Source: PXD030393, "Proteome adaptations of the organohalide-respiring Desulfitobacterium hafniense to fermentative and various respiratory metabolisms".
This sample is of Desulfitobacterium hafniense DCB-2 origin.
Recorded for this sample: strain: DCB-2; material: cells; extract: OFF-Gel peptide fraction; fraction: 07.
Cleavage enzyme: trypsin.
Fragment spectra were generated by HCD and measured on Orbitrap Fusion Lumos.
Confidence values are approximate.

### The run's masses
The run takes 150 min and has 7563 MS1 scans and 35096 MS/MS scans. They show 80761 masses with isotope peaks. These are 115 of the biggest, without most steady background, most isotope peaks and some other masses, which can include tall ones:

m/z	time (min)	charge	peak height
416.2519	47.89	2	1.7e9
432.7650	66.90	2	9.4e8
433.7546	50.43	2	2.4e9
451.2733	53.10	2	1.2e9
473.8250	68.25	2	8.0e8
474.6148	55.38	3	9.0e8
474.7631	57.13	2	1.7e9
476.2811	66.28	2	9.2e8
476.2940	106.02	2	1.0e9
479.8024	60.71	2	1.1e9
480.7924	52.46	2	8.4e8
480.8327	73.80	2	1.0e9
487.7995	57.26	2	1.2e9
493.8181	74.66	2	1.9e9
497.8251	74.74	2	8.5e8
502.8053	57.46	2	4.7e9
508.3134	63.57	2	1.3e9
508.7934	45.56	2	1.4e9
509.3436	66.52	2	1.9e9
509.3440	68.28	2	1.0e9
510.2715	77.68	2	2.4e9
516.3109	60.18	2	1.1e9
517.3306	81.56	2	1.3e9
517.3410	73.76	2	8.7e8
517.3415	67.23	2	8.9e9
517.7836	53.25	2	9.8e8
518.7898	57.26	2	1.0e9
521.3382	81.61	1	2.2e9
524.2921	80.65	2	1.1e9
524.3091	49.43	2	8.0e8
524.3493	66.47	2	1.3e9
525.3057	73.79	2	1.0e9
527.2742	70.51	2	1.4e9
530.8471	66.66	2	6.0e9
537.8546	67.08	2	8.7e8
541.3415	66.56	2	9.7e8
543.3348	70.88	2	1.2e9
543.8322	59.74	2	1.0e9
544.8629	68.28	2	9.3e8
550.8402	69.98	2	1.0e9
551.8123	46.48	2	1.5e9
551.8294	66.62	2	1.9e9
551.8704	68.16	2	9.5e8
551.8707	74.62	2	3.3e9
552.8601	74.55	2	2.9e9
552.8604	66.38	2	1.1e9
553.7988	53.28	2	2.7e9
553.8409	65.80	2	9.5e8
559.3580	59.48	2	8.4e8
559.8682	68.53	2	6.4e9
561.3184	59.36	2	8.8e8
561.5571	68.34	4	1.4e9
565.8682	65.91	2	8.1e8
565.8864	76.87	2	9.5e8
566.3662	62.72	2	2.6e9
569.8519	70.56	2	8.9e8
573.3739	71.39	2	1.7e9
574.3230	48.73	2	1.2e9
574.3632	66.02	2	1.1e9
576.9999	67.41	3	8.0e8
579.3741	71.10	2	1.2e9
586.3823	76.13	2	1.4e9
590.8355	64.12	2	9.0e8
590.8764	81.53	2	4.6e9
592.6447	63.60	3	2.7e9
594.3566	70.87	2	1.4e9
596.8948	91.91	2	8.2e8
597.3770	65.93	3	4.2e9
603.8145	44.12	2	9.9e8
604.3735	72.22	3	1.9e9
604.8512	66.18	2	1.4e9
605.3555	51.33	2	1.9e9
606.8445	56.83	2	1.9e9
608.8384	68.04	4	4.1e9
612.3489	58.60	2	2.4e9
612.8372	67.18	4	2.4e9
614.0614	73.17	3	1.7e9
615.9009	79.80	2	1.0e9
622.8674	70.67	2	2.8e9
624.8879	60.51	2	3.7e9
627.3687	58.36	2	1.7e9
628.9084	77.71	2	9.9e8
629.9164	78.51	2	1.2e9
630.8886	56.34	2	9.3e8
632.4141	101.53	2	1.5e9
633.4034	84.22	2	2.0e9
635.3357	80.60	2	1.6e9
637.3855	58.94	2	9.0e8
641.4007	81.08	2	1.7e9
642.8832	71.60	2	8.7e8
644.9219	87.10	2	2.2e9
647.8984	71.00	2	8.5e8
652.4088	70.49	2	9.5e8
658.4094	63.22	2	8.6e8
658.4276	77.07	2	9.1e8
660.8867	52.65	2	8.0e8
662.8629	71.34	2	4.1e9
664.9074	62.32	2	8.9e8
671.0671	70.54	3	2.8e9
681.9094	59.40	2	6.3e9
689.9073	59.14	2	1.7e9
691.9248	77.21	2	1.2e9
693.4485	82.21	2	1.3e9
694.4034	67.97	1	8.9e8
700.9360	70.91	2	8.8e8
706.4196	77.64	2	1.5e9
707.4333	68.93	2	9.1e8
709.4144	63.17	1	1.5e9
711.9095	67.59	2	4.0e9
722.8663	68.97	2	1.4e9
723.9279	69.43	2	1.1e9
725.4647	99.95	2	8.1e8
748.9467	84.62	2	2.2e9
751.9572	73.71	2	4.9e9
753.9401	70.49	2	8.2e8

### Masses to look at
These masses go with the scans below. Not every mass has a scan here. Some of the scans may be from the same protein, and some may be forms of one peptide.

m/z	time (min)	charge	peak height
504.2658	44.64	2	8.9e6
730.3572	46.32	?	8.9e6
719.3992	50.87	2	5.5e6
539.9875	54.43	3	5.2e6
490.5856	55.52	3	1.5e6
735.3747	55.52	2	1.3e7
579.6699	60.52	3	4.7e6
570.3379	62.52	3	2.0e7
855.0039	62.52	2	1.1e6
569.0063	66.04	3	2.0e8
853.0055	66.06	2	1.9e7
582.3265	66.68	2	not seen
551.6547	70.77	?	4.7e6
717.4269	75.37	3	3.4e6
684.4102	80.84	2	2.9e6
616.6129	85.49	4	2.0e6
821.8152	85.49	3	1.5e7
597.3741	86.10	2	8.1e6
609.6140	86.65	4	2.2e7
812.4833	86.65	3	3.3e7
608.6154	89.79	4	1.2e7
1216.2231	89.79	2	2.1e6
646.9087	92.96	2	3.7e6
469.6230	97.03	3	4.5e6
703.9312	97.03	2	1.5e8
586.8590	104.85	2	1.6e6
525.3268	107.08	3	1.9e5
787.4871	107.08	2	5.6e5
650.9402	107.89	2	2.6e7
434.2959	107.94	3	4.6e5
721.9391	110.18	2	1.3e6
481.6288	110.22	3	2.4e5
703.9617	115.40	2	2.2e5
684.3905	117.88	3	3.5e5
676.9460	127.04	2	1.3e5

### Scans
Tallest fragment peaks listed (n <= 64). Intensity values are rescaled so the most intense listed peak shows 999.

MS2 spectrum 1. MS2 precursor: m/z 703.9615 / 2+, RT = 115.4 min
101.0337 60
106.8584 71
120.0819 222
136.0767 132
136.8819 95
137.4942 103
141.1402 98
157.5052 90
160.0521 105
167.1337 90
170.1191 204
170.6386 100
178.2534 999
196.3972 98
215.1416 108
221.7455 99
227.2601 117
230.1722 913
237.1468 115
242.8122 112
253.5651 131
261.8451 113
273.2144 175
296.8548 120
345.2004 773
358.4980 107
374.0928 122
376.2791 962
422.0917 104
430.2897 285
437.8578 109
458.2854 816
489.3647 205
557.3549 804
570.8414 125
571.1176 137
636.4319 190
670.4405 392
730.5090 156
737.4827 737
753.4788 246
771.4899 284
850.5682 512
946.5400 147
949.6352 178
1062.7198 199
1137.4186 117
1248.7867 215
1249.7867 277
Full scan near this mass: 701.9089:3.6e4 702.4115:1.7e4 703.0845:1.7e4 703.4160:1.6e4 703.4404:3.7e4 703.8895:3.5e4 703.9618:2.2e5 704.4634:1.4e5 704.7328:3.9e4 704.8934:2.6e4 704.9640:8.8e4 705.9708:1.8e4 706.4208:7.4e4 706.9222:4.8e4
Hits:
1) [+229.1629]-DLVITFLK[+229.1629]	very high, 99%
Source protein: Metal dependent phosphohydrolase (Dhaf_1030, B8FZL6)
Explained peaks: [(376.2791, "y1"), (489.3647, "y2"), (636.4319, "y3"), (737.4827, "y4"), (850.5682, "y5"), (949.6352, "y6"), (1062.7198, "y7"), (345.2004, "b1"), (458.2854, "b2"), (557.3549, "b3"), (670.4405, "b4"), (771.4899, "b5"), (753.4788, "b5-H2O"), (430.2897, "a2"), (215.1416, "int. IT"), (120.0819, "imm(F)"), (230.1722, "tag ion")]

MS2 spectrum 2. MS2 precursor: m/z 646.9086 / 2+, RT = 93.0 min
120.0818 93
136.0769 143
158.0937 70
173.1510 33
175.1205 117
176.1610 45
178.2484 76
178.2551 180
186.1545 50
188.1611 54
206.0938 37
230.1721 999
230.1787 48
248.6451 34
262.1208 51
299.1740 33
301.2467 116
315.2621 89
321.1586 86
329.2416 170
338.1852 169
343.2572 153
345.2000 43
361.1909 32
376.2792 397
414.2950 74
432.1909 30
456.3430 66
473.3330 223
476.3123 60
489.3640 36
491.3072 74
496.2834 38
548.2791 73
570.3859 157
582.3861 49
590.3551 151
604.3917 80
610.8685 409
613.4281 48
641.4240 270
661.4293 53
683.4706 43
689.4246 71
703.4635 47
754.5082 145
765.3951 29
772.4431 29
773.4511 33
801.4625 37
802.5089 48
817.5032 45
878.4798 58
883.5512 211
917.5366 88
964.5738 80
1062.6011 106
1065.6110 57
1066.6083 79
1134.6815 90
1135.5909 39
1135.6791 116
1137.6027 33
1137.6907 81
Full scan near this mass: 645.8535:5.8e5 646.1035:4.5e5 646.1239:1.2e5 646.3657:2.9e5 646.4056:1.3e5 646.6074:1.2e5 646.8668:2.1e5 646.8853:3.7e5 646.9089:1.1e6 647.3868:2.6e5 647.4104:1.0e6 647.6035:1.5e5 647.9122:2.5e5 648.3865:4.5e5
Hits:
1) [+229.1629]-VFNVIDK[+229.1629]	very high, 99%
Source protein: Putative GTP-binding protein (Dhaf_4738, B8FYY1)
Explained peaks: [(376.2792, "y1"), (491.3072, "y2"), (604.3917, "y3"), (703.4635, "y4"), (817.5032, "y5"), (964.5738, "y6"), (329.2416, "b1"), (476.3123, "b2"), (590.3551, "b3"), (689.4246, "b4"), (802.5089, "b5"), (917.5366, "b6"), (301.2467, "a1"), (661.4293, "a4"), (361.1909, "int. FNV"), (120.0818, "imm(F)"), (230.1721, "tag ion")]

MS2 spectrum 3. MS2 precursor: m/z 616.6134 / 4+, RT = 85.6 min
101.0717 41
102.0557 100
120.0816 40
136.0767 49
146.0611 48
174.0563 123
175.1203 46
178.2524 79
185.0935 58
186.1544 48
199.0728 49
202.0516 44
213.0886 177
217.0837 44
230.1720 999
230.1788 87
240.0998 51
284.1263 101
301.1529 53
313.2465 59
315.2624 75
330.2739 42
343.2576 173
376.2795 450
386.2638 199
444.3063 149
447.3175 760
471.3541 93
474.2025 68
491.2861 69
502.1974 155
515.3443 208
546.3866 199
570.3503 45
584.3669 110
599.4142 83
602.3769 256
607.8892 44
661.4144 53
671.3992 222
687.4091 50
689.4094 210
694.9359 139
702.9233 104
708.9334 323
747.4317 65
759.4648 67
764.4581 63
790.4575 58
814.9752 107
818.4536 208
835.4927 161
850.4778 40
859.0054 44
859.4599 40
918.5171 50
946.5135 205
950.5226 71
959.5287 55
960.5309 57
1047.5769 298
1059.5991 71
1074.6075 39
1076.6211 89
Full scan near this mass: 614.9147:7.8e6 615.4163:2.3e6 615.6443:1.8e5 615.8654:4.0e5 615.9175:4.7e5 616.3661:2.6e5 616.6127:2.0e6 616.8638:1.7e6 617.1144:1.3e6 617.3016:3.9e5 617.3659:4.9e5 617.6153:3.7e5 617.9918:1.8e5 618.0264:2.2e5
Hits:
1) [+229.1629]-ITASSEQLK[+229.1629]PDAW[+31.9898]VAK[+229.1629]	high, 90%
Source protein: Rhodanese domain protein (Dhaf_1513, B8FP40)
Explained peaks: [(376.2795, "y1"), (447.3175, "y2"), (546.3866, "y3"), (764.4581, "y4"), (835.4927, "y5"), (950.5226, "y6"), (1047.5769, "y7"), (702.9233, "y8++"), (759.4648, "y9++"), (343.2576, "b1"), (444.3063, "b2"), (515.3443, "b3"), (602.3769, "b4"), (689.4094, "b5"), (818.4536, "b6"), (946.5135, "b7"), (1059.5991, "b8"), (708.9334, "b9++"), (814.9752, "b11++"), (959.5287, "b13++"), (747.4317, "y4-NH3"), (584.3669, "b4-H2O"), (671.3992, "b5-H2O"), (315.2624, "a1"), (661.4144, "a5"), (790.4575, "a6"), (918.5171, "a7"), (185.0935, "int. PD-CO"), (199.0728, "int. SE-H2O"), (213.0886, "int. PD"), (217.0837, "int. SE"), (284.1263, "int. PDA"), (471.3541, "int. LK[+229.1629]"), (502.1974, "int. PDAW[+31.9898]"), (570.3503, "int. K[+229.1629]PD"), (599.4142, "int. QLK[+229.1629]"), (101.0717, "imm(Q)"), (102.0557, "imm(E)"), (230.1720, "tag ion")]

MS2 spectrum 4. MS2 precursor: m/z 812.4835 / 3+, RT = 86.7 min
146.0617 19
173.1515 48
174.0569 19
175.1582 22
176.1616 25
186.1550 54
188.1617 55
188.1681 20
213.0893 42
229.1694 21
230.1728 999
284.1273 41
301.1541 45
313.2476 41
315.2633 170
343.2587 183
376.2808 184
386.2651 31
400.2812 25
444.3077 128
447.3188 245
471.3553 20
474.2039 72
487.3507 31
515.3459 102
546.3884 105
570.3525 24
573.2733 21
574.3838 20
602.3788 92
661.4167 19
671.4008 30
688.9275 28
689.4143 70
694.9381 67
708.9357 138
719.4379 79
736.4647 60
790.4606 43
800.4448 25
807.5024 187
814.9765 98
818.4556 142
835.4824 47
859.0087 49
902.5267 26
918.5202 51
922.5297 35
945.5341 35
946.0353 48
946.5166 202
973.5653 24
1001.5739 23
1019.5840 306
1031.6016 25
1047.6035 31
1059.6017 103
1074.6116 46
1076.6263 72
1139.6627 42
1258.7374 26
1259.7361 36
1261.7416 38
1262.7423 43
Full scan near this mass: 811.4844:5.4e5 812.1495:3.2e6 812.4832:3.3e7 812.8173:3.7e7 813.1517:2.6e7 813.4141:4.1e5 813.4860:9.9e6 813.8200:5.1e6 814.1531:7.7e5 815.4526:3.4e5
Against scan 3, the neutral mass is about 28.00 Da lighter. Shared peaks include scan 3's b6, b7, b8, b9++, b11++, y1, y2 and y3. Moved by the same mass, divided by the ion's charge: that scan's b13++ to 945.5341, y4 to 736.4647, y5 to 807.5024, y6 to 922.5297, y7 to 1019.5840.
Hits:
1) [+229.1629]-ITASSEQLK[+229.1629]PDAW[+3.9949]VAK[+229.1629]	high, 90%
Source protein: Rhodanese domain protein (Dhaf_1513, B8FP40)
Explained peaks: [(376.2808, "y1"), (447.3188, "y2"), (546.3884, "y3"), (736.4647, "y4"), (807.5024, "y5"), (922.5297, "y6"), (1019.5840, "y7"), (688.9275, "y8++"), (343.2587, "b1"), (444.3077, "b2"), (515.3459, "b3"), (602.3788, "b4"), (689.4143, "b5"), (818.4556, "b6"), (946.5166, "b7"), (1059.6017, "b8"), (708.9357, "b9++"), (814.9765, "b11++"), (945.5341, "b13++"), (719.4379, "y4-NH3"), (1001.5739, "y7-H2O"), (671.4008, "b5-H2O"), (800.4448, "b6-H2O"), (315.2633, "a1"), (487.3507, "a3"), (574.3838, "a4"), (661.4167, "a5"), (790.4606, "a6"), (918.5202, "a7"), (1031.6016, "a8"), (213.0893, "int. PD"), (284.1273, "int. PDA"), (471.3553, "int. LK[+229.1629]"), (474.2039, "int. PDAW[+3.9949]"), (570.3525, "int. K[+229.1629]PD"), (573.2733, "int. PDAW[+3.9949]V"), (230.1728, "tag ion"), (946.0353, "b13++ 13C")]

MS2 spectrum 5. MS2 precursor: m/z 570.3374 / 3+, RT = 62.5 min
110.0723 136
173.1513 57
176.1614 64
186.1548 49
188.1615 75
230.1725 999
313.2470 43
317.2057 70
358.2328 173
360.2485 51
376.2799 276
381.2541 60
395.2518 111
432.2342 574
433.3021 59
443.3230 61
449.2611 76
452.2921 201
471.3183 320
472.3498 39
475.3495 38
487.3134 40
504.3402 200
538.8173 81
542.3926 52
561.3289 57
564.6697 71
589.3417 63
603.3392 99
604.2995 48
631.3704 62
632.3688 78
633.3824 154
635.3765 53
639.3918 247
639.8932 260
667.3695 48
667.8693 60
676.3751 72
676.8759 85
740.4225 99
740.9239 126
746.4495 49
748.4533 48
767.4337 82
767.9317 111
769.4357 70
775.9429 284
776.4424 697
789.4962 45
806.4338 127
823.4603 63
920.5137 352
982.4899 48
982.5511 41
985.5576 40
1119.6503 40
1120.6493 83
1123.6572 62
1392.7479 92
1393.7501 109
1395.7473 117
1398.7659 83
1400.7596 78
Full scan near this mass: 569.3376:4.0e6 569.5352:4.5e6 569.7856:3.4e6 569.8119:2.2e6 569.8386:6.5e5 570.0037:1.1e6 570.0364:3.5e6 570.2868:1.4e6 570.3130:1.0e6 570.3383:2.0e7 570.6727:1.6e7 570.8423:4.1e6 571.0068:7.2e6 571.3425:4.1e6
Hits:
1) [+229.1629]-SDK[+229.1629]PW[+3.9949]EQK[+229.1629]	high, 90%
Source protein: Hemerythrin-like metal-binding protein (Dhaf_2262, B8FST2)
Explained peaks: [(376.2799, "y1"), (504.3402, "y2"), (633.3824, "y3"), (823.4603, "y4"), (920.5137, "y5"), (639.3918, "y6++"), (317.2057, "b1"), (432.2342, "b2"), (789.4962, "b3"), (395.2518, "b3++"), (538.8173, "b5++"), (603.3392, "b6++"), (667.3695, "b7++"), (487.3134, "y2-NH3"), (806.4338, "y4-NH3"), (564.6697, "precursor-NH3+++"), (230.1725, "tag ion"), (639.8932, "y6++ 13C"), (667.8693, "b7++ 13C")]

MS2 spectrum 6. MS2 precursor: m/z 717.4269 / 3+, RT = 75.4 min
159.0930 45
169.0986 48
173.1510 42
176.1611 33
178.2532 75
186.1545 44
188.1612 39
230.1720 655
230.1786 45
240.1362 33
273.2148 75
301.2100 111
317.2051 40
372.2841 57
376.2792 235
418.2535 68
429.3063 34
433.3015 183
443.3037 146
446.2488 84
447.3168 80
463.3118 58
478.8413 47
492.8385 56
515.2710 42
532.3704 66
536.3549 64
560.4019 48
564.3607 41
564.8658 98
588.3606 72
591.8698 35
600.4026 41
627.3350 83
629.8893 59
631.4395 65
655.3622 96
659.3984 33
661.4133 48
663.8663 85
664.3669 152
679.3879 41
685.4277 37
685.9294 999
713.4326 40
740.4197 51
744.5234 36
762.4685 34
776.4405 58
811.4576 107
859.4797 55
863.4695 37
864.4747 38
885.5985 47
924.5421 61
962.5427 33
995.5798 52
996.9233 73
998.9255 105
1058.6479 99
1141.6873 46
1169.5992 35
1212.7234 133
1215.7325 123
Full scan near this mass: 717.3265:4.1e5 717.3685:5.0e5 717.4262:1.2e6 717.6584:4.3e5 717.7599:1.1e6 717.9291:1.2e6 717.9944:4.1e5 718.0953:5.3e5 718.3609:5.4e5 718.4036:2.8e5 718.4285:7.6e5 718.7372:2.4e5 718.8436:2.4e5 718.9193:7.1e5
Hits:
1) [+229.1629]-K[+229.1629]AINVSGVM[+15.9949]DEVGK[+229.1629]	very high, 99%
Source protein: Periplasmic binding protein (Dhaf_0343, B8G1N7)
Explained peaks: [(376.2792, "y1"), (433.3015, "y2"), (532.3704, "y3"), (661.4133, "y4"), (776.4405, "y5"), (885.5985, "b4"), (443.3037, "b4++"), (492.8385, "b5++"), (536.3549, "b6++"), (564.8658, "b7++"), (859.4797, "y6-CH4SO"), (230.1720, "tag ion")]

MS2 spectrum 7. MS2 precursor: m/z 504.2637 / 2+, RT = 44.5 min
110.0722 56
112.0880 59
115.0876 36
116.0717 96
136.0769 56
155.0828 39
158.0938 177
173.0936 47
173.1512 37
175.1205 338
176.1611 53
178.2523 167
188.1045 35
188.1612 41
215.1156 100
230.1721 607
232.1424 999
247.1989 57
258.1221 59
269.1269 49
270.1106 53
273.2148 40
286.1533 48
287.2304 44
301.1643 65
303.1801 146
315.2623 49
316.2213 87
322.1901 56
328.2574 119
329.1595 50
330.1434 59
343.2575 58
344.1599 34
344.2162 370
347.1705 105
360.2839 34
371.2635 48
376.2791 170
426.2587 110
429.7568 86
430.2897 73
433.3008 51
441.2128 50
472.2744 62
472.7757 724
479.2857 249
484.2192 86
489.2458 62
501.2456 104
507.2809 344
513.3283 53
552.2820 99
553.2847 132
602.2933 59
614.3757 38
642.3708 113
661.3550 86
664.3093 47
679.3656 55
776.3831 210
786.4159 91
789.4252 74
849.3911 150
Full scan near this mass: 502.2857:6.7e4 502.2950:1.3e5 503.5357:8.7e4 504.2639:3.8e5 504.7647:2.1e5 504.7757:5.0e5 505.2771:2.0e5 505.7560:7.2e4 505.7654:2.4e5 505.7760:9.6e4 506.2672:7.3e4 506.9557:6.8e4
Hits:
1) [+229.1629]-NYPGN[+0.9840]GR	very high, 98%
Source protein: HI0933 family protein (Dhaf_3399, B8FPI5)
Explained peaks: [(175.1205, "y1"), (232.1424, "y2"), (347.1705, "y3"), (501.2456, "y5"), (664.3093, "y6"), (344.2162, "b1"), (507.2809, "b2"), (661.3550, "b4"), (776.3831, "b5"), (158.0938, "y1-NH3"), (215.1156, "y2-NH3"), (329.1595, "y3-H2O"), (330.1434, "y3-NH3"), (484.2192, "y5-NH3"), (316.2213, "a1"), (479.2857, "a2"), (155.0828, "int. PG"), (270.1106, "int. PGN[+0.9840]"), (112.0880, "imm(R-NH3)"), (136.0769, "imm(Y)"), (230.1721, "tag ion")]

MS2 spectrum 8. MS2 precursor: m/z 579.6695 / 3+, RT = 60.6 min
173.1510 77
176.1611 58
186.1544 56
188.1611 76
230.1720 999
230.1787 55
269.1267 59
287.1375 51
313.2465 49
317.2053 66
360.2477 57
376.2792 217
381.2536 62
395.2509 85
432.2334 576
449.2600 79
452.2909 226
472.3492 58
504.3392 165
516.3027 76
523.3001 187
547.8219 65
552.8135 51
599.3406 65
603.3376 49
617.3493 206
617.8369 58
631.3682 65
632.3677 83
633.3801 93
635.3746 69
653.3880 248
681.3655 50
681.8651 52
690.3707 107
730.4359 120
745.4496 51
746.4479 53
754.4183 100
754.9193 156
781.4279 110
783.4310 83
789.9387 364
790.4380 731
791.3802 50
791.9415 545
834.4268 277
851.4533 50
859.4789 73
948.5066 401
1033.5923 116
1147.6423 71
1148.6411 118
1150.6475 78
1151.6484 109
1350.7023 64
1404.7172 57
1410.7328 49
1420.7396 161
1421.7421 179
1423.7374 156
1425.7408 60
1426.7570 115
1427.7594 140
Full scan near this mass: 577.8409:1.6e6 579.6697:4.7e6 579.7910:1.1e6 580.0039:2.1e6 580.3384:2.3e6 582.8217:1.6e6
Against scan 5, this peptide measures about 28.00 Da heavier. Recurring here: scan 5's b1, b2, b3++, y1, y2 and y3. Moved by the same mass, divided by the ion's charge: that scan's b5++ to 552.8135, b7++ to 681.3655, y4 to 851.4533, y5 to 948.5066, y6++ to 653.3880.
Hits:
1) [+229.1629]-SDK[+229.1629]PW[+31.9898]EQK[+229.1629]	high, 90%
Source protein: Hemerythrin-like metal-binding protein (Dhaf_2262, B8FST2)
Explained peaks: [(376.2792, "y1"), (504.3392, "y2"), (633.3801, "y3"), (851.4533, "y4"), (948.5066, "y5"), (653.3880, "y6++"), (317.2053, "b1"), (432.2334, "b2"), (395.2509, "b3++"), (552.8135, "b5++"), (681.3655, "b7++"), (834.4268, "y4-NH3"), (230.1720, "tag ion"), (681.8651, "b7++ 13C")]

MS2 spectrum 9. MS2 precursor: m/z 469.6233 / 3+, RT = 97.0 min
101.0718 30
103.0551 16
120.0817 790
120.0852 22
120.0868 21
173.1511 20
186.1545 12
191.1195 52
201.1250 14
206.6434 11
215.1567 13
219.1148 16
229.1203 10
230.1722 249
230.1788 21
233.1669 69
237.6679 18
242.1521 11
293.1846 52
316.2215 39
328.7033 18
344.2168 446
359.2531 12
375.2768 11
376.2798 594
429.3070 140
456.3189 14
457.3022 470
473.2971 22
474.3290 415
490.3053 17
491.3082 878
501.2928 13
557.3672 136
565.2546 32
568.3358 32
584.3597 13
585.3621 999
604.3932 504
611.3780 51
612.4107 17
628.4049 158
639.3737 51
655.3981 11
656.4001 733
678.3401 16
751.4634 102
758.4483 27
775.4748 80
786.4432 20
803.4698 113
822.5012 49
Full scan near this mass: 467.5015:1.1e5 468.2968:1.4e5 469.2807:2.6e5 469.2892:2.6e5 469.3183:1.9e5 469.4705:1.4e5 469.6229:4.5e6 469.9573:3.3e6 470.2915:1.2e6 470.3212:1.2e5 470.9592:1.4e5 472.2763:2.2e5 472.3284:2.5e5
Hits:
1) [+229.1629]-NLQAFLDK[+229.1629]	very high, 99%
Source protein: Rhodanese domain protein (Dhaf_1513, B8FP40)
Explained peaks: [(376.2798, "y1"), (491.3082, "y2"), (604.3932, "y3"), (751.4634, "y4"), (822.5012, "y5"), (344.2168, "b1"), (457.3022, "b2"), (585.3621, "b3"), (656.4001, "b4"), (803.4698, "b5"), (359.2531, "y1-NH3"), (473.2971, "y2-H2O"), (568.3358, "b3-NH3"), (639.3737, "b4-NH3"), (786.4432, "b5-NH3"), (316.2215, "a1"), (429.3070, "a2"), (557.3672, "a3"), (628.4049, "a4"), (775.4748, "a5"), (191.1195, "int. AF-CO"), (201.1250, "int. LD-CO"), (219.1148, "int. AF"), (229.1203, "int. LD"), (242.1521, "int. LQ"), (101.0718, "imm(Q)"), (120.0817, "imm(F)"), (230.1722, "tag ion")]

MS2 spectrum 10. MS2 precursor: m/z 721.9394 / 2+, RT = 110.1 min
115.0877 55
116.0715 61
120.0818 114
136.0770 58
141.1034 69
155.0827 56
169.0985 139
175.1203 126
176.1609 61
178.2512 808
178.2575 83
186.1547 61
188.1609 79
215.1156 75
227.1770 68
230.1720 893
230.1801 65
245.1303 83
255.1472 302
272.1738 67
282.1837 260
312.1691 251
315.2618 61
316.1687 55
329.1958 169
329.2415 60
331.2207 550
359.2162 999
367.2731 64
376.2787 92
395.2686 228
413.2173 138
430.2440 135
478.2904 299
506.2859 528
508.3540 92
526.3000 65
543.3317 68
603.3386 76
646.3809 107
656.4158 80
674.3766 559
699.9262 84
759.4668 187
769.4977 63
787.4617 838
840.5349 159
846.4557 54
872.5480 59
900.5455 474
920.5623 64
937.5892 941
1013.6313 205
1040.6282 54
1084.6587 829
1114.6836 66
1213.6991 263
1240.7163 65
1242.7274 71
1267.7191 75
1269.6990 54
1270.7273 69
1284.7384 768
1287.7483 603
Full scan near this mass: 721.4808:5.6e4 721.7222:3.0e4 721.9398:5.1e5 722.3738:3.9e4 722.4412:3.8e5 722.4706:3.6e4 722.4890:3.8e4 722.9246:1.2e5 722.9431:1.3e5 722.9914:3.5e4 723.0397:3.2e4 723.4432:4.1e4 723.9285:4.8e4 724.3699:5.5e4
Hits:
1) [+229.1629]-EFPALLLTGPR	very high, 99%
Source protein: Putative GTP-binding protein (Dhaf_4738, B8FYY1)
Explained peaks: [(175.1203, "y1"), (272.1738, "y2"), (329.1958, "y3"), (430.2440, "y4"), (543.3317, "y5"), (656.4158, "y6"), (769.4977, "y7"), (840.5349, "y8"), (937.5892, "y9"), (1084.6587, "y10"), (359.2162, "b1"), (506.2859, "b2"), (603.3386, "b3"), (674.3766, "b4"), (787.4617, "b5"), (900.5455, "b6"), (1013.6313, "b7"), (1114.6836, "b8"), (255.1472, "y2-NH3"), (312.1691, "y3-NH3"), (413.2173, "y4-NH3"), (526.3000, "y5-NH3"), (920.5623, "y9-NH3"), (331.2207, "a1"), (478.2904, "a2"), (646.3809, "a4"), (759.4668, "a5"), (872.5480, "a6"), (141.1034, "int. PA-CO"), (155.0827, "int. GP"), (169.0985, "int. PA"), (227.1770, "int. LL"), (245.1303, "int. FP"), (282.1837, "int. PAL"), (316.1687, "int. FPA"), (395.2686, "int. PALL"), (508.3540, "int. PALLL"), (120.0818, "imm(F)"), (230.1720, "tag ion")]

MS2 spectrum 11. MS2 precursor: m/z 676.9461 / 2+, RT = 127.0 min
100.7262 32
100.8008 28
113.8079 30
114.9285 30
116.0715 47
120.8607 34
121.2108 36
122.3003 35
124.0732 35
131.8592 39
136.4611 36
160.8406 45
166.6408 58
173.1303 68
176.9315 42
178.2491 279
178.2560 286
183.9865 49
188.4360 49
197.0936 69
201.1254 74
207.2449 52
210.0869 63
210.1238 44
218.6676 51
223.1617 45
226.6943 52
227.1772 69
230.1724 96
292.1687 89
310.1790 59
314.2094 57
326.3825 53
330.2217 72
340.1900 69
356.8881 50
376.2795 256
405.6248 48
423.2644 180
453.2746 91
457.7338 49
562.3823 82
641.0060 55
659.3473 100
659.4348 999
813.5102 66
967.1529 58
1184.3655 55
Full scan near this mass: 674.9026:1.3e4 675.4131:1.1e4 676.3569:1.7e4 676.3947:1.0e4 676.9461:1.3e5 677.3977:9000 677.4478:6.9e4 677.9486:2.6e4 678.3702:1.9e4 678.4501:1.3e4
Hits: no reliable match

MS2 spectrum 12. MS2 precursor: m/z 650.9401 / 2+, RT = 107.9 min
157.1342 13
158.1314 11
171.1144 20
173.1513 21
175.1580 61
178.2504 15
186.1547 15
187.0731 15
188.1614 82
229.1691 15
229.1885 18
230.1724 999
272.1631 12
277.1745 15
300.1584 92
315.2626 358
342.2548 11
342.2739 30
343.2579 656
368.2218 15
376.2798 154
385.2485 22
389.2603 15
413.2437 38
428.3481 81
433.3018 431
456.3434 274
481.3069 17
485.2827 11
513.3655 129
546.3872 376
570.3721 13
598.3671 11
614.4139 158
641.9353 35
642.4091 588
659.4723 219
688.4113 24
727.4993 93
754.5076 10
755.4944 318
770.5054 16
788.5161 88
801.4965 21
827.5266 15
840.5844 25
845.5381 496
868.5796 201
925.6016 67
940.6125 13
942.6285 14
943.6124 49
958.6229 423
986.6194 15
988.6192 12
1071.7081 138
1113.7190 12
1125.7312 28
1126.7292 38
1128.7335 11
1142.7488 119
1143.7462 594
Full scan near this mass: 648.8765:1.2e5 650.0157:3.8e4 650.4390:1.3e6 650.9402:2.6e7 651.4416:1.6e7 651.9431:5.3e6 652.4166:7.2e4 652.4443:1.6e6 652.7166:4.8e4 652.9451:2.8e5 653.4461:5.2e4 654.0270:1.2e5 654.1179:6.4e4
Hits:
1) [+229.1629]-LIGEILGK[+229.1629]	very high, 99%
Source protein: Periplasmic binding protein (Dhaf_0343, B8G1N7)
Explained peaks: [(376.2798, "y1"), (433.3018, "y2"), (546.3872, "y3"), (659.4723, "y4"), (788.5161, "y5"), (845.5381, "y6"), (958.6229, "y7"), (343.2579, "b1"), (456.3434, "b2"), (513.3655, "b3"), (642.4091, "b4"), (755.4944, "b5"), (868.5796, "b6"), (925.6016, "b7"), (770.5054, "y5-H2O"), (827.5266, "y6-H2O"), (940.6125, "y7-H2O"), (315.2626, "a1"), (428.3481, "a2"), (614.4139, "a4"), (727.4993, "a5"), (840.5844, "a6"), (641.9353, "precursor-H2O++"), (171.1144, "int. IG"), (187.0731, "int. GE"), (300.1584, "int. IGE"), (413.2437, "int. IGEI"), (230.1724, "tag ion")]

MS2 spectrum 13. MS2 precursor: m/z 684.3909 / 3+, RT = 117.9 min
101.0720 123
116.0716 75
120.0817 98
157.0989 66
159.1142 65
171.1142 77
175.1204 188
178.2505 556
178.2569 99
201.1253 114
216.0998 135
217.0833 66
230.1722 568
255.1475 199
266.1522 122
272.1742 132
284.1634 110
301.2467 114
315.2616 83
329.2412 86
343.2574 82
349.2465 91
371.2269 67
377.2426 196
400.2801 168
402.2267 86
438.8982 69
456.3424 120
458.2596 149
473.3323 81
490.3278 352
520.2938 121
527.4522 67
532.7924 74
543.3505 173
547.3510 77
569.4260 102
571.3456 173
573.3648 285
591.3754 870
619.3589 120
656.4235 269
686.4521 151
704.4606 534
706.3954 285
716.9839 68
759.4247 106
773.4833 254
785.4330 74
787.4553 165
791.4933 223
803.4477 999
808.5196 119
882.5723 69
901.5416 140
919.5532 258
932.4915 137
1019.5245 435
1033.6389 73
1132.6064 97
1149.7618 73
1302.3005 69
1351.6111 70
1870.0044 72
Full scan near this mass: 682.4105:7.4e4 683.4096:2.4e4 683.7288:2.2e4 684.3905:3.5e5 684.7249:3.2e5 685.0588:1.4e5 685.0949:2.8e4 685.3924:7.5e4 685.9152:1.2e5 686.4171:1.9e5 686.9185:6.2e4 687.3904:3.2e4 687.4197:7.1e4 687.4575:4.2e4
Hits:
1) [+229.1629]-FLTLSQLSEPSVFTPR	very high, 99%
Source protein: Uncharacterized protein (Dhaf_0668, B8FVU7)
Explained peaks: [(175.1204, "y1"), (272.1742, "y2"), (520.2938, "y4"), (619.3589, "y5"), (706.3954, "y6"), (803.4477, "y7"), (402.2267, "y7++"), (932.4915, "y8"), (1019.5245, "y9"), (1132.6064, "y10"), (377.2426, "b1"), (490.3278, "b2"), (591.3754, "b3"), (704.4606, "b4"), (791.4933, "b5"), (919.5532, "b6"), (255.1475, "y2-NH3"), (785.4330, "y7-H2O"), (573.3648, "b3-H2O"), (686.4521, "b4-H2O"), (773.4833, "b5-H2O"), (901.5416, "b6-H2O"), (349.2465, "a1"), (201.1253, "int. LS"), (216.0998, "int. SQ"), (217.0833, "int. SE"), (266.1522, "int. PSV-H2O"), (284.1634, "int. PSV"), (101.0720, "imm(Q)"), (120.0817, "imm(F)"), (230.1722, "tag ion")]

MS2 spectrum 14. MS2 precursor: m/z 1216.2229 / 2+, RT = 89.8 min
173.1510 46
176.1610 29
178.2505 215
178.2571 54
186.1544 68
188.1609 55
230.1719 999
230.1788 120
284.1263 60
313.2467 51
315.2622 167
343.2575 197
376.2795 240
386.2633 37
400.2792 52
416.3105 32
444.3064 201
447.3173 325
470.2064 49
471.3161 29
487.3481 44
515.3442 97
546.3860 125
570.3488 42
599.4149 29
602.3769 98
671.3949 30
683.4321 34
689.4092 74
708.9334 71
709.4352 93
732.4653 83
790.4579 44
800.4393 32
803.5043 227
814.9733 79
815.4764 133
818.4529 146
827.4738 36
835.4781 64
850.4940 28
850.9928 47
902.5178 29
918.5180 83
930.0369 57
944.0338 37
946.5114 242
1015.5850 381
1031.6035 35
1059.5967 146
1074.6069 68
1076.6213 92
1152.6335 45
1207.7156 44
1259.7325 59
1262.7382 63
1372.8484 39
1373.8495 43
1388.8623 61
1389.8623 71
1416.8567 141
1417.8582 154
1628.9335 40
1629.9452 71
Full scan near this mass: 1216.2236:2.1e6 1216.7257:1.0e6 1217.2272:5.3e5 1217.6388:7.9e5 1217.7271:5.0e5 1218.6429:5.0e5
Relative to scan 4, the neutral mass is about 4.00 Da lighter. Shared peaks include that scan's b6, b7, b8, b9++, b11++, y1, y2 and y3. Moved by the same mass: that scan's y4 to 732.4653, y5 to 803.5043, y7 to 1015.5850.
Hits:
1) [+229.1629]-ITASSEQLK[+229.1629]PDAWVAK[+229.1629]	very high, 99%
Source protein: Rhodanese domain protein (Dhaf_1513, B8FP40)
Explained peaks: [(376.2795, "y1"), (447.3173, "y2"), (546.3860, "y3"), (732.4653, "y4"), (803.5043, "y5"), (1015.5850, "y7"), (1372.8484, "y8"), (343.2575, "b1"), (444.3064, "b2"), (515.3442, "b3"), (602.3769, "b4"), (689.4092, "b5"), (818.4529, "b6"), (946.5114, "b7"), (1059.5967, "b8"), (1416.8567, "b9"), (708.9334, "b9++"), (1628.9335, "b11"), (814.9733, "b11++"), (850.4940, "b12++"), (671.3949, "b5-H2O"), (800.4393, "b6-H2O"), (315.2622, "a1"), (416.3105, "a2"), (487.3481, "a3"), (790.4579, "a6"), (918.5180, "a7"), (1031.6035, "a8"), (1388.8623, "a9"), (1207.7156, "precursor-NH3++"), (284.1263, "int. PDA"), (470.2064, "int. PDAW"), (570.3488, "int. K[+229.1629]PD"), (599.4149, "int. QLK[+229.1629]"), (683.4321, "int. LK[+229.1629]PD"), (230.1719, "tag ion"), (709.4352, "b9++ 13C"), (815.4764, "b11++ 13C"), (850.9928, "b12++ 13C"), (1373.8495, "y8 13C"), (1389.8623, "a9 13C"), (1417.8582, "b9 13C"), (1629.9452, "b11 13C")]

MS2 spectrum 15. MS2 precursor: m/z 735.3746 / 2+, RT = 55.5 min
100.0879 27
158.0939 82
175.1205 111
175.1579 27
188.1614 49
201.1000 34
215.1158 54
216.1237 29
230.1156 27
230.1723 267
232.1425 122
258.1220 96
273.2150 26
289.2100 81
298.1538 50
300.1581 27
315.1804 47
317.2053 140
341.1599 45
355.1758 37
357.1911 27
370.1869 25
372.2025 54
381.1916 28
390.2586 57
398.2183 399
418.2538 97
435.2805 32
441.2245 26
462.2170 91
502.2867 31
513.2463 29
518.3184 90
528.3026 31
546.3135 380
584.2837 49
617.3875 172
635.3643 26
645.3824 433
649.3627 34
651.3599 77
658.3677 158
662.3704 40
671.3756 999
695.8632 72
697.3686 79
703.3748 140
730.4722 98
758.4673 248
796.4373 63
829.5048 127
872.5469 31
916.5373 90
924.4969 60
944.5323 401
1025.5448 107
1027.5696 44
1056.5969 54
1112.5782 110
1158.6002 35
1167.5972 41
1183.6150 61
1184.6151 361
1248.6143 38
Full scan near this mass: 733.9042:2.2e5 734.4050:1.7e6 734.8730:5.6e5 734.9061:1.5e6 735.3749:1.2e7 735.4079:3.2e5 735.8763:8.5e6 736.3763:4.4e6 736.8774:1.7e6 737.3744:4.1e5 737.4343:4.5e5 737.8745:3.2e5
Hits:
1) [+229.1629]-STQVIADM[+15.9949]M[+15.9949]GR	very high, 99%
Source protein: Periplasmic binding protein (Dhaf_0343, B8G1N7)
Explained peaks: [(175.1205, "y1"), (232.1425, "y2"), (317.2053, "b1"), (418.2538, "b2"), (546.3135, "b3"), (645.3824, "b4"), (758.4673, "b5"), (829.5048, "b6"), (944.5323, "b7"), (158.0939, "y1-NH3"), (215.1158, "y2-NH3"), (315.1804, "y3-CH4SO"), (462.2170, "y4-CH4SO"), (528.3026, "b3-H2O"), (1027.5696, "b8-CH4SO"), (289.2100, "a1"), (390.2586, "a2"), (518.3184, "a3"), (617.3875, "a4"), (730.4722, "a5"), (916.5373, "a7"), (703.3748, "precursor-CH4SO++"), (300.1581, "int. IAD"), (230.1723, "tag ion")]

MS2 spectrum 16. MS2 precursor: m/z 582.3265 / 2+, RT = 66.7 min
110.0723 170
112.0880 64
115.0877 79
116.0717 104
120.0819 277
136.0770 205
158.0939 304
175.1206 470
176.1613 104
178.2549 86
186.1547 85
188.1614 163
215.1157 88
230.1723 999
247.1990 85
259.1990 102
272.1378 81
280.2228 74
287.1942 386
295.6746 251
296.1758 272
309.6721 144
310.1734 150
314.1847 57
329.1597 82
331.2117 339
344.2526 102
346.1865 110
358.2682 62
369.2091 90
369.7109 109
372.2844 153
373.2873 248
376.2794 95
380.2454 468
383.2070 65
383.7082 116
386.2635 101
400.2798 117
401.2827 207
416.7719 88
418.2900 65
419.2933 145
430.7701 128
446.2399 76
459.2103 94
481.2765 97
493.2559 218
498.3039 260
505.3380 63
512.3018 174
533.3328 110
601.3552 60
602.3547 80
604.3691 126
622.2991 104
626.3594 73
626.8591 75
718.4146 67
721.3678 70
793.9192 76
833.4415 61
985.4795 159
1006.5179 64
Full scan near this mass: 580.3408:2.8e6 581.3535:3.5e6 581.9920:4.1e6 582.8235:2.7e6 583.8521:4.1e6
Hits: not identified

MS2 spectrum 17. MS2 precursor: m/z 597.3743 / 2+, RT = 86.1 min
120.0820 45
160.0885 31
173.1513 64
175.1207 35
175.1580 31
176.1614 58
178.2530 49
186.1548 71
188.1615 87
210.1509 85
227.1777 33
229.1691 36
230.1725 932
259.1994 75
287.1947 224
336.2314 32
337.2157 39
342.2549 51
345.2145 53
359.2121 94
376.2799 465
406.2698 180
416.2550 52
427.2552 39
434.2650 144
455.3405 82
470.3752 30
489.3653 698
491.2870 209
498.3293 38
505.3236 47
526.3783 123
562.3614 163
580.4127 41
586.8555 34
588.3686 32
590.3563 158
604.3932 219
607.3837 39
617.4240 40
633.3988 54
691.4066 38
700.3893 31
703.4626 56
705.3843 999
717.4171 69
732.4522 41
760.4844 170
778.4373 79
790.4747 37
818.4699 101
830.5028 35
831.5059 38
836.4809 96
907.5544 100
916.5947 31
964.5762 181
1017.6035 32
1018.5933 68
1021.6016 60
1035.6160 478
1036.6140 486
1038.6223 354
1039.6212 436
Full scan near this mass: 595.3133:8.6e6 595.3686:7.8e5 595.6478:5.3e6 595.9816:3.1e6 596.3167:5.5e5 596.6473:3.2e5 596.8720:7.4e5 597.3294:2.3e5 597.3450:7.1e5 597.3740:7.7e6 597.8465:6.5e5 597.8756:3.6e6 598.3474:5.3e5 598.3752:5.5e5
Hits:
1) [+229.1629]-GFGVDLK[+229.1629]	very high, 99%
Source protein: 3-phosphoshikimate 1-carboxyvinyltransferase (aroA, B8G2R0)
Explained peaks: [(376.2799, "y1"), (489.3653, "y2"), (604.3932, "y3"), (703.4626, "y4"), (760.4844, "y5"), (907.5544, "y6"), (287.1947, "b1"), (434.2650, "b2"), (491.2870, "b3"), (590.3563, "b4"), (705.3843, "b5"), (818.4699, "b6"), (416.2550, "b2-H2O"), (259.1994, "a1"), (406.2698, "a2"), (562.3614, "a4"), (790.4747, "a6"), (588.3686, "precursor-H2O++"), (120.0820, "imm(F)"), (230.1725, "tag ion")]

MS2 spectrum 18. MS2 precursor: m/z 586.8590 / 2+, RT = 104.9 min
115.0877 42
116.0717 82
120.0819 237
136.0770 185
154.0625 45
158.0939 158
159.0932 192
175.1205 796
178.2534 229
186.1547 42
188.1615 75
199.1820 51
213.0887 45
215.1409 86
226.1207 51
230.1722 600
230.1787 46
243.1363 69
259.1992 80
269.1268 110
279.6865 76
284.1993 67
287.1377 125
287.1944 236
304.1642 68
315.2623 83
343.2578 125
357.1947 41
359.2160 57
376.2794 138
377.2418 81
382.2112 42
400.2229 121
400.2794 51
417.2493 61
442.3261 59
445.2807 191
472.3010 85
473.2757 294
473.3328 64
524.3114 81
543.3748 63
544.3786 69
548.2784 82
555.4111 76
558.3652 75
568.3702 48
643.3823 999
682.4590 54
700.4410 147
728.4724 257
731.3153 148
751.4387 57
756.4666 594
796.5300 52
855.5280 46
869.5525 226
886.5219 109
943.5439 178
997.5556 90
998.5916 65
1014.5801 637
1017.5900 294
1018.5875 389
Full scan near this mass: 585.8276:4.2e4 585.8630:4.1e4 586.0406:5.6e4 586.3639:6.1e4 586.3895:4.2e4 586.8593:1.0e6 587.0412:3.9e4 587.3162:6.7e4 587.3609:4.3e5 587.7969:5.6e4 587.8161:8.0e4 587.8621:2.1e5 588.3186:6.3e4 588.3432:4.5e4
Hits:
1) [+229.1629]-GWLGILER	very high, 99%
Source protein: Putative GTP-binding protein (Dhaf_4738, B8FYY1)
Explained peaks: [(175.1205, "y1"), (304.1642, "y2"), (417.2493, "y3"), (700.4410, "y6"), (886.5219, "y7"), (287.1944, "b1"), (473.2757, "b2"), (643.3823, "b4"), (756.4666, "b5"), (869.5525, "b6"), (998.5916, "b7"), (158.0939, "y1-NH3"), (287.1377, "y2-NH3"), (400.2229, "y3-NH3"), (259.1992, "a1"), (445.2807, "a2"), (558.3652, "a3"), (728.4724, "a5"), (215.1409, "int. LE-CO"), (243.1363, "int. LE"), (284.1993, "int. LGI"), (357.1947, "int. WLG"), (159.0932, "imm(W)"), (230.1722, "tag ion")]

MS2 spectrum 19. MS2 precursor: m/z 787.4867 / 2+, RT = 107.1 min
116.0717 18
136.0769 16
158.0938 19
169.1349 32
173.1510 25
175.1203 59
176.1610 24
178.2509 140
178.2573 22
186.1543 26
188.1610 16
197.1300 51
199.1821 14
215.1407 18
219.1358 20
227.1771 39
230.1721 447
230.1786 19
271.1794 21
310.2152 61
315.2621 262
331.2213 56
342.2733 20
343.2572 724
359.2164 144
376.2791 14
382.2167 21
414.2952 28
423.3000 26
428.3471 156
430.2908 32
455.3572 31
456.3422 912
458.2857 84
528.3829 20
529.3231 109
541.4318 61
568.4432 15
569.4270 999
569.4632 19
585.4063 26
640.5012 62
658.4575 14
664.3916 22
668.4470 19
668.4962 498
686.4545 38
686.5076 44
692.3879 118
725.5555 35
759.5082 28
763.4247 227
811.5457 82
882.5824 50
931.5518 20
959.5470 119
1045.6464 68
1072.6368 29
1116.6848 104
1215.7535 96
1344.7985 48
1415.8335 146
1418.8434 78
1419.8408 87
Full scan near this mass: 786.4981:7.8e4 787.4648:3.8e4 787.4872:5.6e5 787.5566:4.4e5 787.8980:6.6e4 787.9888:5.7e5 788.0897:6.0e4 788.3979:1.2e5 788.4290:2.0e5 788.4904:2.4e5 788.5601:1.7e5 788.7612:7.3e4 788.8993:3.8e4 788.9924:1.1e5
Hits:
1) [+229.1629]-EVAYAPVILTLR	very high, 99%
Source protein: Uncharacterized protein (Dhaf_3409, B8FPJ5)
Explained peaks: [(175.1203, "y1"), (811.5457, "y7"), (882.5824, "y8"), (1045.6464, "y9"), (1116.6848, "y10"), (1215.7535, "y11"), (359.2164, "b1"), (458.2857, "b2"), (529.3231, "b3"), (692.3879, "b4"), (763.4247, "b5"), (959.5470, "b7"), (1072.6368, "b8"), (158.0938, "y1-NH3"), (271.1794, "y2-NH3"), (331.2213, "a1"), (430.2908, "a2"), (664.3916, "a4"), (931.5518, "a7"), (310.2152, "int. PVI"), (423.3000, "int. PVIL"), (136.0769, "imm(Y)"), (230.1721, "tag ion")]

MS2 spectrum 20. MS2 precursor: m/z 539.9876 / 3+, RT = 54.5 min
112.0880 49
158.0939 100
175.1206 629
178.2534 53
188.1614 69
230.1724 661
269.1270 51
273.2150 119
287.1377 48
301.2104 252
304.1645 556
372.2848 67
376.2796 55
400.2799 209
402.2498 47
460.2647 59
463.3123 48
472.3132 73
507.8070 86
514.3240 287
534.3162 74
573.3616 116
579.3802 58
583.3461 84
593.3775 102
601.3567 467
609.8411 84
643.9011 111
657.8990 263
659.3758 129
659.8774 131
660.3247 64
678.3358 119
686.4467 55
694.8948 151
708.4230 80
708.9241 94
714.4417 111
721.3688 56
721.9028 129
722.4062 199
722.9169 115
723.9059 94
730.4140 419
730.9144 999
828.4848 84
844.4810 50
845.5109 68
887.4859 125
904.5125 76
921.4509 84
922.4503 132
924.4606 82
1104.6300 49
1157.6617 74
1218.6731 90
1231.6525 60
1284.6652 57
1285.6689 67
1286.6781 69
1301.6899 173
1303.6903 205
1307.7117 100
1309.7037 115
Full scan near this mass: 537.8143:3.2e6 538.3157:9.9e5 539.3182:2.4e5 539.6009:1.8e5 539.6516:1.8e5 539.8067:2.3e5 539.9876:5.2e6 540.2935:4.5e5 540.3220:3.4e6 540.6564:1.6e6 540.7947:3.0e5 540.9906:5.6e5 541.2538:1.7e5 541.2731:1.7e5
Hits:
1) [+229.1629]-AVNSINK[+229.1629]EER	very high, 99%
Source protein: HI0933 family protein (Dhaf_3399, B8FPI5)
Explained peaks: [(175.1206, "y1"), (304.1645, "y2"), (904.5125, "y5"), (1104.6300, "y7"), (1218.6731, "y8"), (609.8411, "y8++"), (659.3758, "y9++"), (301.2104, "b1"), (400.2799, "b2"), (514.3240, "b3"), (601.3567, "b4"), (714.4417, "b5"), (828.4848, "b6"), (593.3775, "b7++"), (657.8990, "b8++"), (158.0939, "y1-NH3"), (287.1377, "y2-NH3"), (887.4859, "y5-NH3"), (583.3461, "b4-H2O"), (273.2150, "a1"), (372.2848, "a2"), (573.3616, "a4"), (686.4467, "a5"), (534.3162, "precursor-NH3+++"), (472.3132, "int. NK[+229.1629]"), (112.0880, "imm(R-NH3)"), (230.1724, "tag ion"), (659.8774, "y9++ 13C")]

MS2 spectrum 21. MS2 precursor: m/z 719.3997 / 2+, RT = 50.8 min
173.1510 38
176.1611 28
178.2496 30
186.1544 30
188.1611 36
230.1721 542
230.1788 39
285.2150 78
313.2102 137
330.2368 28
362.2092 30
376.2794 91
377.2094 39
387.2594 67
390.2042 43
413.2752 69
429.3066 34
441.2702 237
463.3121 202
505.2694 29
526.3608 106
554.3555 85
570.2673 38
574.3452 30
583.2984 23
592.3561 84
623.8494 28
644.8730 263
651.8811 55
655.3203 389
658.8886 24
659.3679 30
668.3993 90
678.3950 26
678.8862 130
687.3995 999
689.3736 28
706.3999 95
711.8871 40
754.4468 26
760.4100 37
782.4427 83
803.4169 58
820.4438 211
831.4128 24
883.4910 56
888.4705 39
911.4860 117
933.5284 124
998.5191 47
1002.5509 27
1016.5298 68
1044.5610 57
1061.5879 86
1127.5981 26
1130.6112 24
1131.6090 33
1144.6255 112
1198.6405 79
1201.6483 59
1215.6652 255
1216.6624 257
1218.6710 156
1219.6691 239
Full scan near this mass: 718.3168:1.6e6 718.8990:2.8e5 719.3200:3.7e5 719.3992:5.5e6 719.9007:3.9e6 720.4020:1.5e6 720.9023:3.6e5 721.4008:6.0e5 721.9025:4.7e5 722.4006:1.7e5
Hits:
1) [+229.1629]-M[+15.9949]QINNESK[+229.1629]	very high, 99%
Source protein: 3-phosphoshikimate 1-carboxyvinyltransferase (aroA, B8G2R0)
Explained peaks: [(376.2794, "y1"), (463.3121, "y2"), (592.3561, "y3"), (706.3999, "y4"), (820.4438, "y5"), (933.5284, "y6"), (1061.5879, "y7"), (377.2094, "b1"), (505.2694, "b2"), (574.3452, "y3-H2O"), (689.3736, "y4-NH3"), (803.4169, "y5-NH3"), (1044.5610, "y7-NH3"), (441.2702, "b2-CH4SO"), (554.3555, "b3-CH4SO"), (668.3993, "b4-CH4SO"), (782.4427, "b5-CH4SO"), (911.4860, "b6-CH4SO"), (998.5191, "b7-CH4SO"), (687.3995, "precursor-CH4SO++"), (230.1721, "tag ion")]

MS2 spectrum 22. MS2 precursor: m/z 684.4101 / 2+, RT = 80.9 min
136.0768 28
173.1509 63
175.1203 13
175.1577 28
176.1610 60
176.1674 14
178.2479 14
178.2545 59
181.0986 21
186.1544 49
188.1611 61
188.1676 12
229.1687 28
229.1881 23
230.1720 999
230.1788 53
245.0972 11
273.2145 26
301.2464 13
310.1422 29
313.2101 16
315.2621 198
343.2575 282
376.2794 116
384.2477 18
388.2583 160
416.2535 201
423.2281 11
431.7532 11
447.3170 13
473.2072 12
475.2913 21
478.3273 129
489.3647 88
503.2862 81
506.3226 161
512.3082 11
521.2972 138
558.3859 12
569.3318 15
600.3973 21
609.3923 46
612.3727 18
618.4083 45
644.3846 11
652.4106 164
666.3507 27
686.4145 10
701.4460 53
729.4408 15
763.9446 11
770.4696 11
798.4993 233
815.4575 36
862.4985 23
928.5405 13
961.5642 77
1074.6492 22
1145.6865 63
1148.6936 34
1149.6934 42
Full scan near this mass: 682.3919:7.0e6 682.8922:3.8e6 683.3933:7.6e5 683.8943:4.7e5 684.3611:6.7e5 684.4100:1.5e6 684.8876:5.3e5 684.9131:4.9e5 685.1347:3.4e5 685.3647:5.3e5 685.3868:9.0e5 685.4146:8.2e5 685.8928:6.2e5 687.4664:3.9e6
Hits:
1) [+229.1629]-LYPM[+15.9949]EIK[+229.1629]	very high, 98%
Source protein: Putative GTP-binding protein (Dhaf_4738, B8FYY1)
Explained peaks: [(376.2794, "y1"), (489.3647, "y2"), (618.4083, "y3"), (862.4985, "y5"), (431.7532, "y5++"), (343.2575, "b1"), (506.3226, "b2"), (600.3973, "y3-H2O"), (701.4460, "y4-CH4SO"), (798.4993, "y5-CH4SO"), (961.5642, "y6-CH4SO"), (686.4145, "b4-CH4SO"), (815.4575, "b5-CH4SO"), (928.5405, "b6-CH4SO"), (315.2621, "a1"), (478.3273, "a2"), (652.4106, "precursor-CH4SO++"), (136.0768, "imm(Y)"), (230.1720, "tag ion")]

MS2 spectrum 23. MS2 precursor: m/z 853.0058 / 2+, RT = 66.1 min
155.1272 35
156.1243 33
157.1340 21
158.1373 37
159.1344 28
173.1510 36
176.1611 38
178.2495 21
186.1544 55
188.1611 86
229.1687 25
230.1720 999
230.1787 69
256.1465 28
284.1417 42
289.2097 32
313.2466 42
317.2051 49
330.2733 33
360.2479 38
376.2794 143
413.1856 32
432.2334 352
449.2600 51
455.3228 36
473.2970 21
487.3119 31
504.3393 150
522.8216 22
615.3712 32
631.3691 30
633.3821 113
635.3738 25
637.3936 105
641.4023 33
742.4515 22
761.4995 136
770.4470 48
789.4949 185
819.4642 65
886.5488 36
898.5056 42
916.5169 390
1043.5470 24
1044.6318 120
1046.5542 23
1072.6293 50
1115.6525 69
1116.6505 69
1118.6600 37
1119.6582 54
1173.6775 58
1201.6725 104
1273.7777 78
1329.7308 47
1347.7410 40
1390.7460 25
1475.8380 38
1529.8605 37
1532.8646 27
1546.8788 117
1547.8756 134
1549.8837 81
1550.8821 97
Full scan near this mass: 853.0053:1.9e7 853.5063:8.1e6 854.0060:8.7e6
Compared with scan 5, the neutral mass is about 3.99 Da lighter. Recurring here: that scan's b1, b2, b3, y1, y2 and y3. Shifted by that mass, divided by the ion's charge: scan 5's y4 to 819.4642, y5 to 916.5169, y6++ to 637.3936.
Hits:
1) [+229.1629]-SDK[+229.1629]PWEQK[+229.1629]	very high, 99%
Source protein: Hemerythrin-like metal-binding protein (Dhaf_2262, B8FST2)
Explained peaks: [(376.2794, "y1"), (504.3393, "y2"), (633.3821, "y3"), (819.4642, "y4"), (916.5169, "y5"), (1273.7777, "y6"), (637.3936, "y6++"), (317.2051, "b1"), (432.2334, "b2"), (789.4949, "b3"), (886.5488, "b4"), (1072.6293, "b5"), (1201.6725, "b6"), (1329.7308, "b7"), (487.3119, "y2-NH3"), (615.3712, "y3-H2O"), (898.5056, "y5-H2O"), (289.2097, "a1"), (761.4995, "a3"), (1044.6318, "a5"), (1173.6775, "a6"), (256.1465, "int. PW-CO"), (284.1417, "int. PW"), (413.1856, "int. PWE"), (455.3228, "int. K[+229.1629]P"), (473.2970, "int. DK[+229.1629]"), (641.4023, "int. K[+229.1629]PW"), (770.4470, "int. K[+229.1629]PWE"), (230.1720, "tag ion")]

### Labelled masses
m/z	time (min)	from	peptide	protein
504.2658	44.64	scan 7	[+229.1629]-NYPGN[+0.9840]GR	HI0933 family protein (B8FPI5)
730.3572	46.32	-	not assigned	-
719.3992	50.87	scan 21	[+229.1629]-M[+15.9949]QINNESK[+229.1629]	aroA
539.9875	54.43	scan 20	[+229.1629]-AVNSINK[+229.1629]EER	HI0933 family protein (B8FPI5)
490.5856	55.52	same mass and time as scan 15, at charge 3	[+229.1629]-STQVIADM[+15.9949]M[+15.9949]GR	Periplasmic binding protein (B8G1N7)
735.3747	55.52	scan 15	[+229.1629]-STQVIADM[+15.9949]M[+15.9949]GR	Periplasmic binding protein (B8G1N7)
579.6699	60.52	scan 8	[+229.1629]-SDK[+229.1629]PW[+31.9898]EQK[+229.1629]	Hemerythrin-like metal-binding protein (B8FST2)
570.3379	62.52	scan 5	[+229.1629]-SDK[+229.1629]PW[+3.9949]EQK[+229.1629]	Hemerythrin-like metal-binding protein (B8FST2)
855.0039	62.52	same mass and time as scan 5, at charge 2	[+229.1629]-SDK[+229.1629]PW[+3.9949]EQK[+229.1629]	Hemerythrin-like metal-binding protein (B8FST2)
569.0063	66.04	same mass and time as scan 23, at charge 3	[+229.1629]-SDK[+229.1629]PWEQK[+229.1629]	Hemerythrin-like metal-binding protein (B8FST2)
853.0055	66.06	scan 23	[+229.1629]-SDK[+229.1629]PWEQK[+229.1629]	Hemerythrin-like metal-binding protein (B8FST2)
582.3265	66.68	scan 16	not assigned	-
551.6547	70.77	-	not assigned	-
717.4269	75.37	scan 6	[+229.1629]-K[+229.1629]AINVSGVM[+15.9949]DEVGK[+229.1629]	Periplasmic binding protein (B8G1N7)
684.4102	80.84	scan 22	[+229.1629]-LYPM[+15.9949]EIK[+229.1629]	Putative GTP-binding protein (B8FYY1)
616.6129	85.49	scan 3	[+229.1629]-ITASSEQLK[+229.1629]PDAW[+31.9898]VAK[+229.1629]	Rhodanese domain protein (B8FP40)
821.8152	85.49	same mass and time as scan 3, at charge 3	[+229.1629]-ITASSEQLK[+229.1629]PDAW[+31.9898]VAK[+229.1629]	Rhodanese domain protein (B8FP40)
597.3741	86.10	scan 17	[+229.1629]-GFGVDLK[+229.1629]	aroA
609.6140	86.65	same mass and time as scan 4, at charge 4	[+229.1629]-ITASSEQLK[+229.1629]PDAW[+3.9949]VAK[+229.1629]	Rhodanese domain protein (B8FP40)
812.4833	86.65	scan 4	[+229.1629]-ITASSEQLK[+229.1629]PDAW[+3.9949]VAK[+229.1629]	Rhodanese domain protein (B8FP40)
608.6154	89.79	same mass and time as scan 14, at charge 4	[+229.1629]-ITASSEQLK[+229.1629]PDAWVAK[+229.1629]	Rhodanese domain protein (B8FP40)
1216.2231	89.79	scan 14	[+229.1629]-ITASSEQLK[+229.1629]PDAWVAK[+229.1629]	Rhodanese domain protein (B8FP40)
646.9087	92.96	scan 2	[+229.1629]-VFNVIDK[+229.1629]	Putative GTP-binding protein (B8FYY1)
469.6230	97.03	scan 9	[+229.1629]-NLQAFLDK[+229.1629]	Rhodanese domain protein (B8FP40)
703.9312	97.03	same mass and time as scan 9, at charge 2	[+229.1629]-NLQAFLDK[+229.1629]	Rhodanese domain protein (B8FP40)
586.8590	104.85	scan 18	[+229.1629]-GWLGILER	Putative GTP-binding protein (B8FYY1)
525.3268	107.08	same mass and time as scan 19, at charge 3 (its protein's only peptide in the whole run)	[+229.1629]-EVAYAPVILTLR	Uncharacterized protein (B8FPJ5) (rests on one peptide)
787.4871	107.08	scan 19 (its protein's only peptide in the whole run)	[+229.1629]-EVAYAPVILTLR	Uncharacterized protein (B8FPJ5) (rests on one peptide)
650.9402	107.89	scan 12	[+229.1629]-LIGEILGK[+229.1629]	Periplasmic binding protein (B8G1N7)
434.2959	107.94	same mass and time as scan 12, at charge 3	[+229.1629]-LIGEILGK[+229.1629]	Periplasmic binding protein (B8G1N7)
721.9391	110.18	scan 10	[+229.1629]-EFPALLLTGPR	Putative GTP-binding protein (B8FYY1)
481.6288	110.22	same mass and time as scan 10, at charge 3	[+229.1629]-EFPALLLTGPR	Putative GTP-binding protein (B8FYY1)
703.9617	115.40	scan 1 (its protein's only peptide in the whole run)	[+229.1629]-DLVITFLK[+229.1629]	Metal dependent phosphohydrolase (B8FZL6) (rests on one peptide)
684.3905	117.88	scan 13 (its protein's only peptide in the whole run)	[+229.1629]-FLTLSQLSEPSVFTPR	Uncharacterized protein (B8FVU7) (rests on one peptide)
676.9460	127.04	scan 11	not assigned	-

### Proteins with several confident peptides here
- Scans 2, 10, 18 and 22: 4 peptides of Putative GTP-binding protein (Dhaf_4738, B8FYY1). These scans cover residues 18-28, 250-257, 353-359 and 371-377 of its 409 residues.
- Scans 3, 4, 9 and 14: 2 peptides of Rhodanese domain protein (Dhaf_1513, B8FP40). These scans cover residues 149-156 and 181-196 of its 298 residues.
- Scans 6, 12 and 15: 3 peptides of Periplasmic binding protein (Dhaf_0343, B8G1N7). These scans cover residues 40-50, 174-181 and 238-251 of its 373 residues.
- Scans 7 and 20: 2 peptides of HI0933 family protein (Dhaf_3399, B8FPI5). These scans cover residues 64-70 and 322-331 of its 419 residues.
- Scans 17 and 21: 2 peptides of 3-phosphoshikimate 1-carboxyvinyltransferase (aroA, B8G2R0). These scans cover residues 1-8 and 209-215 of its 435 residues.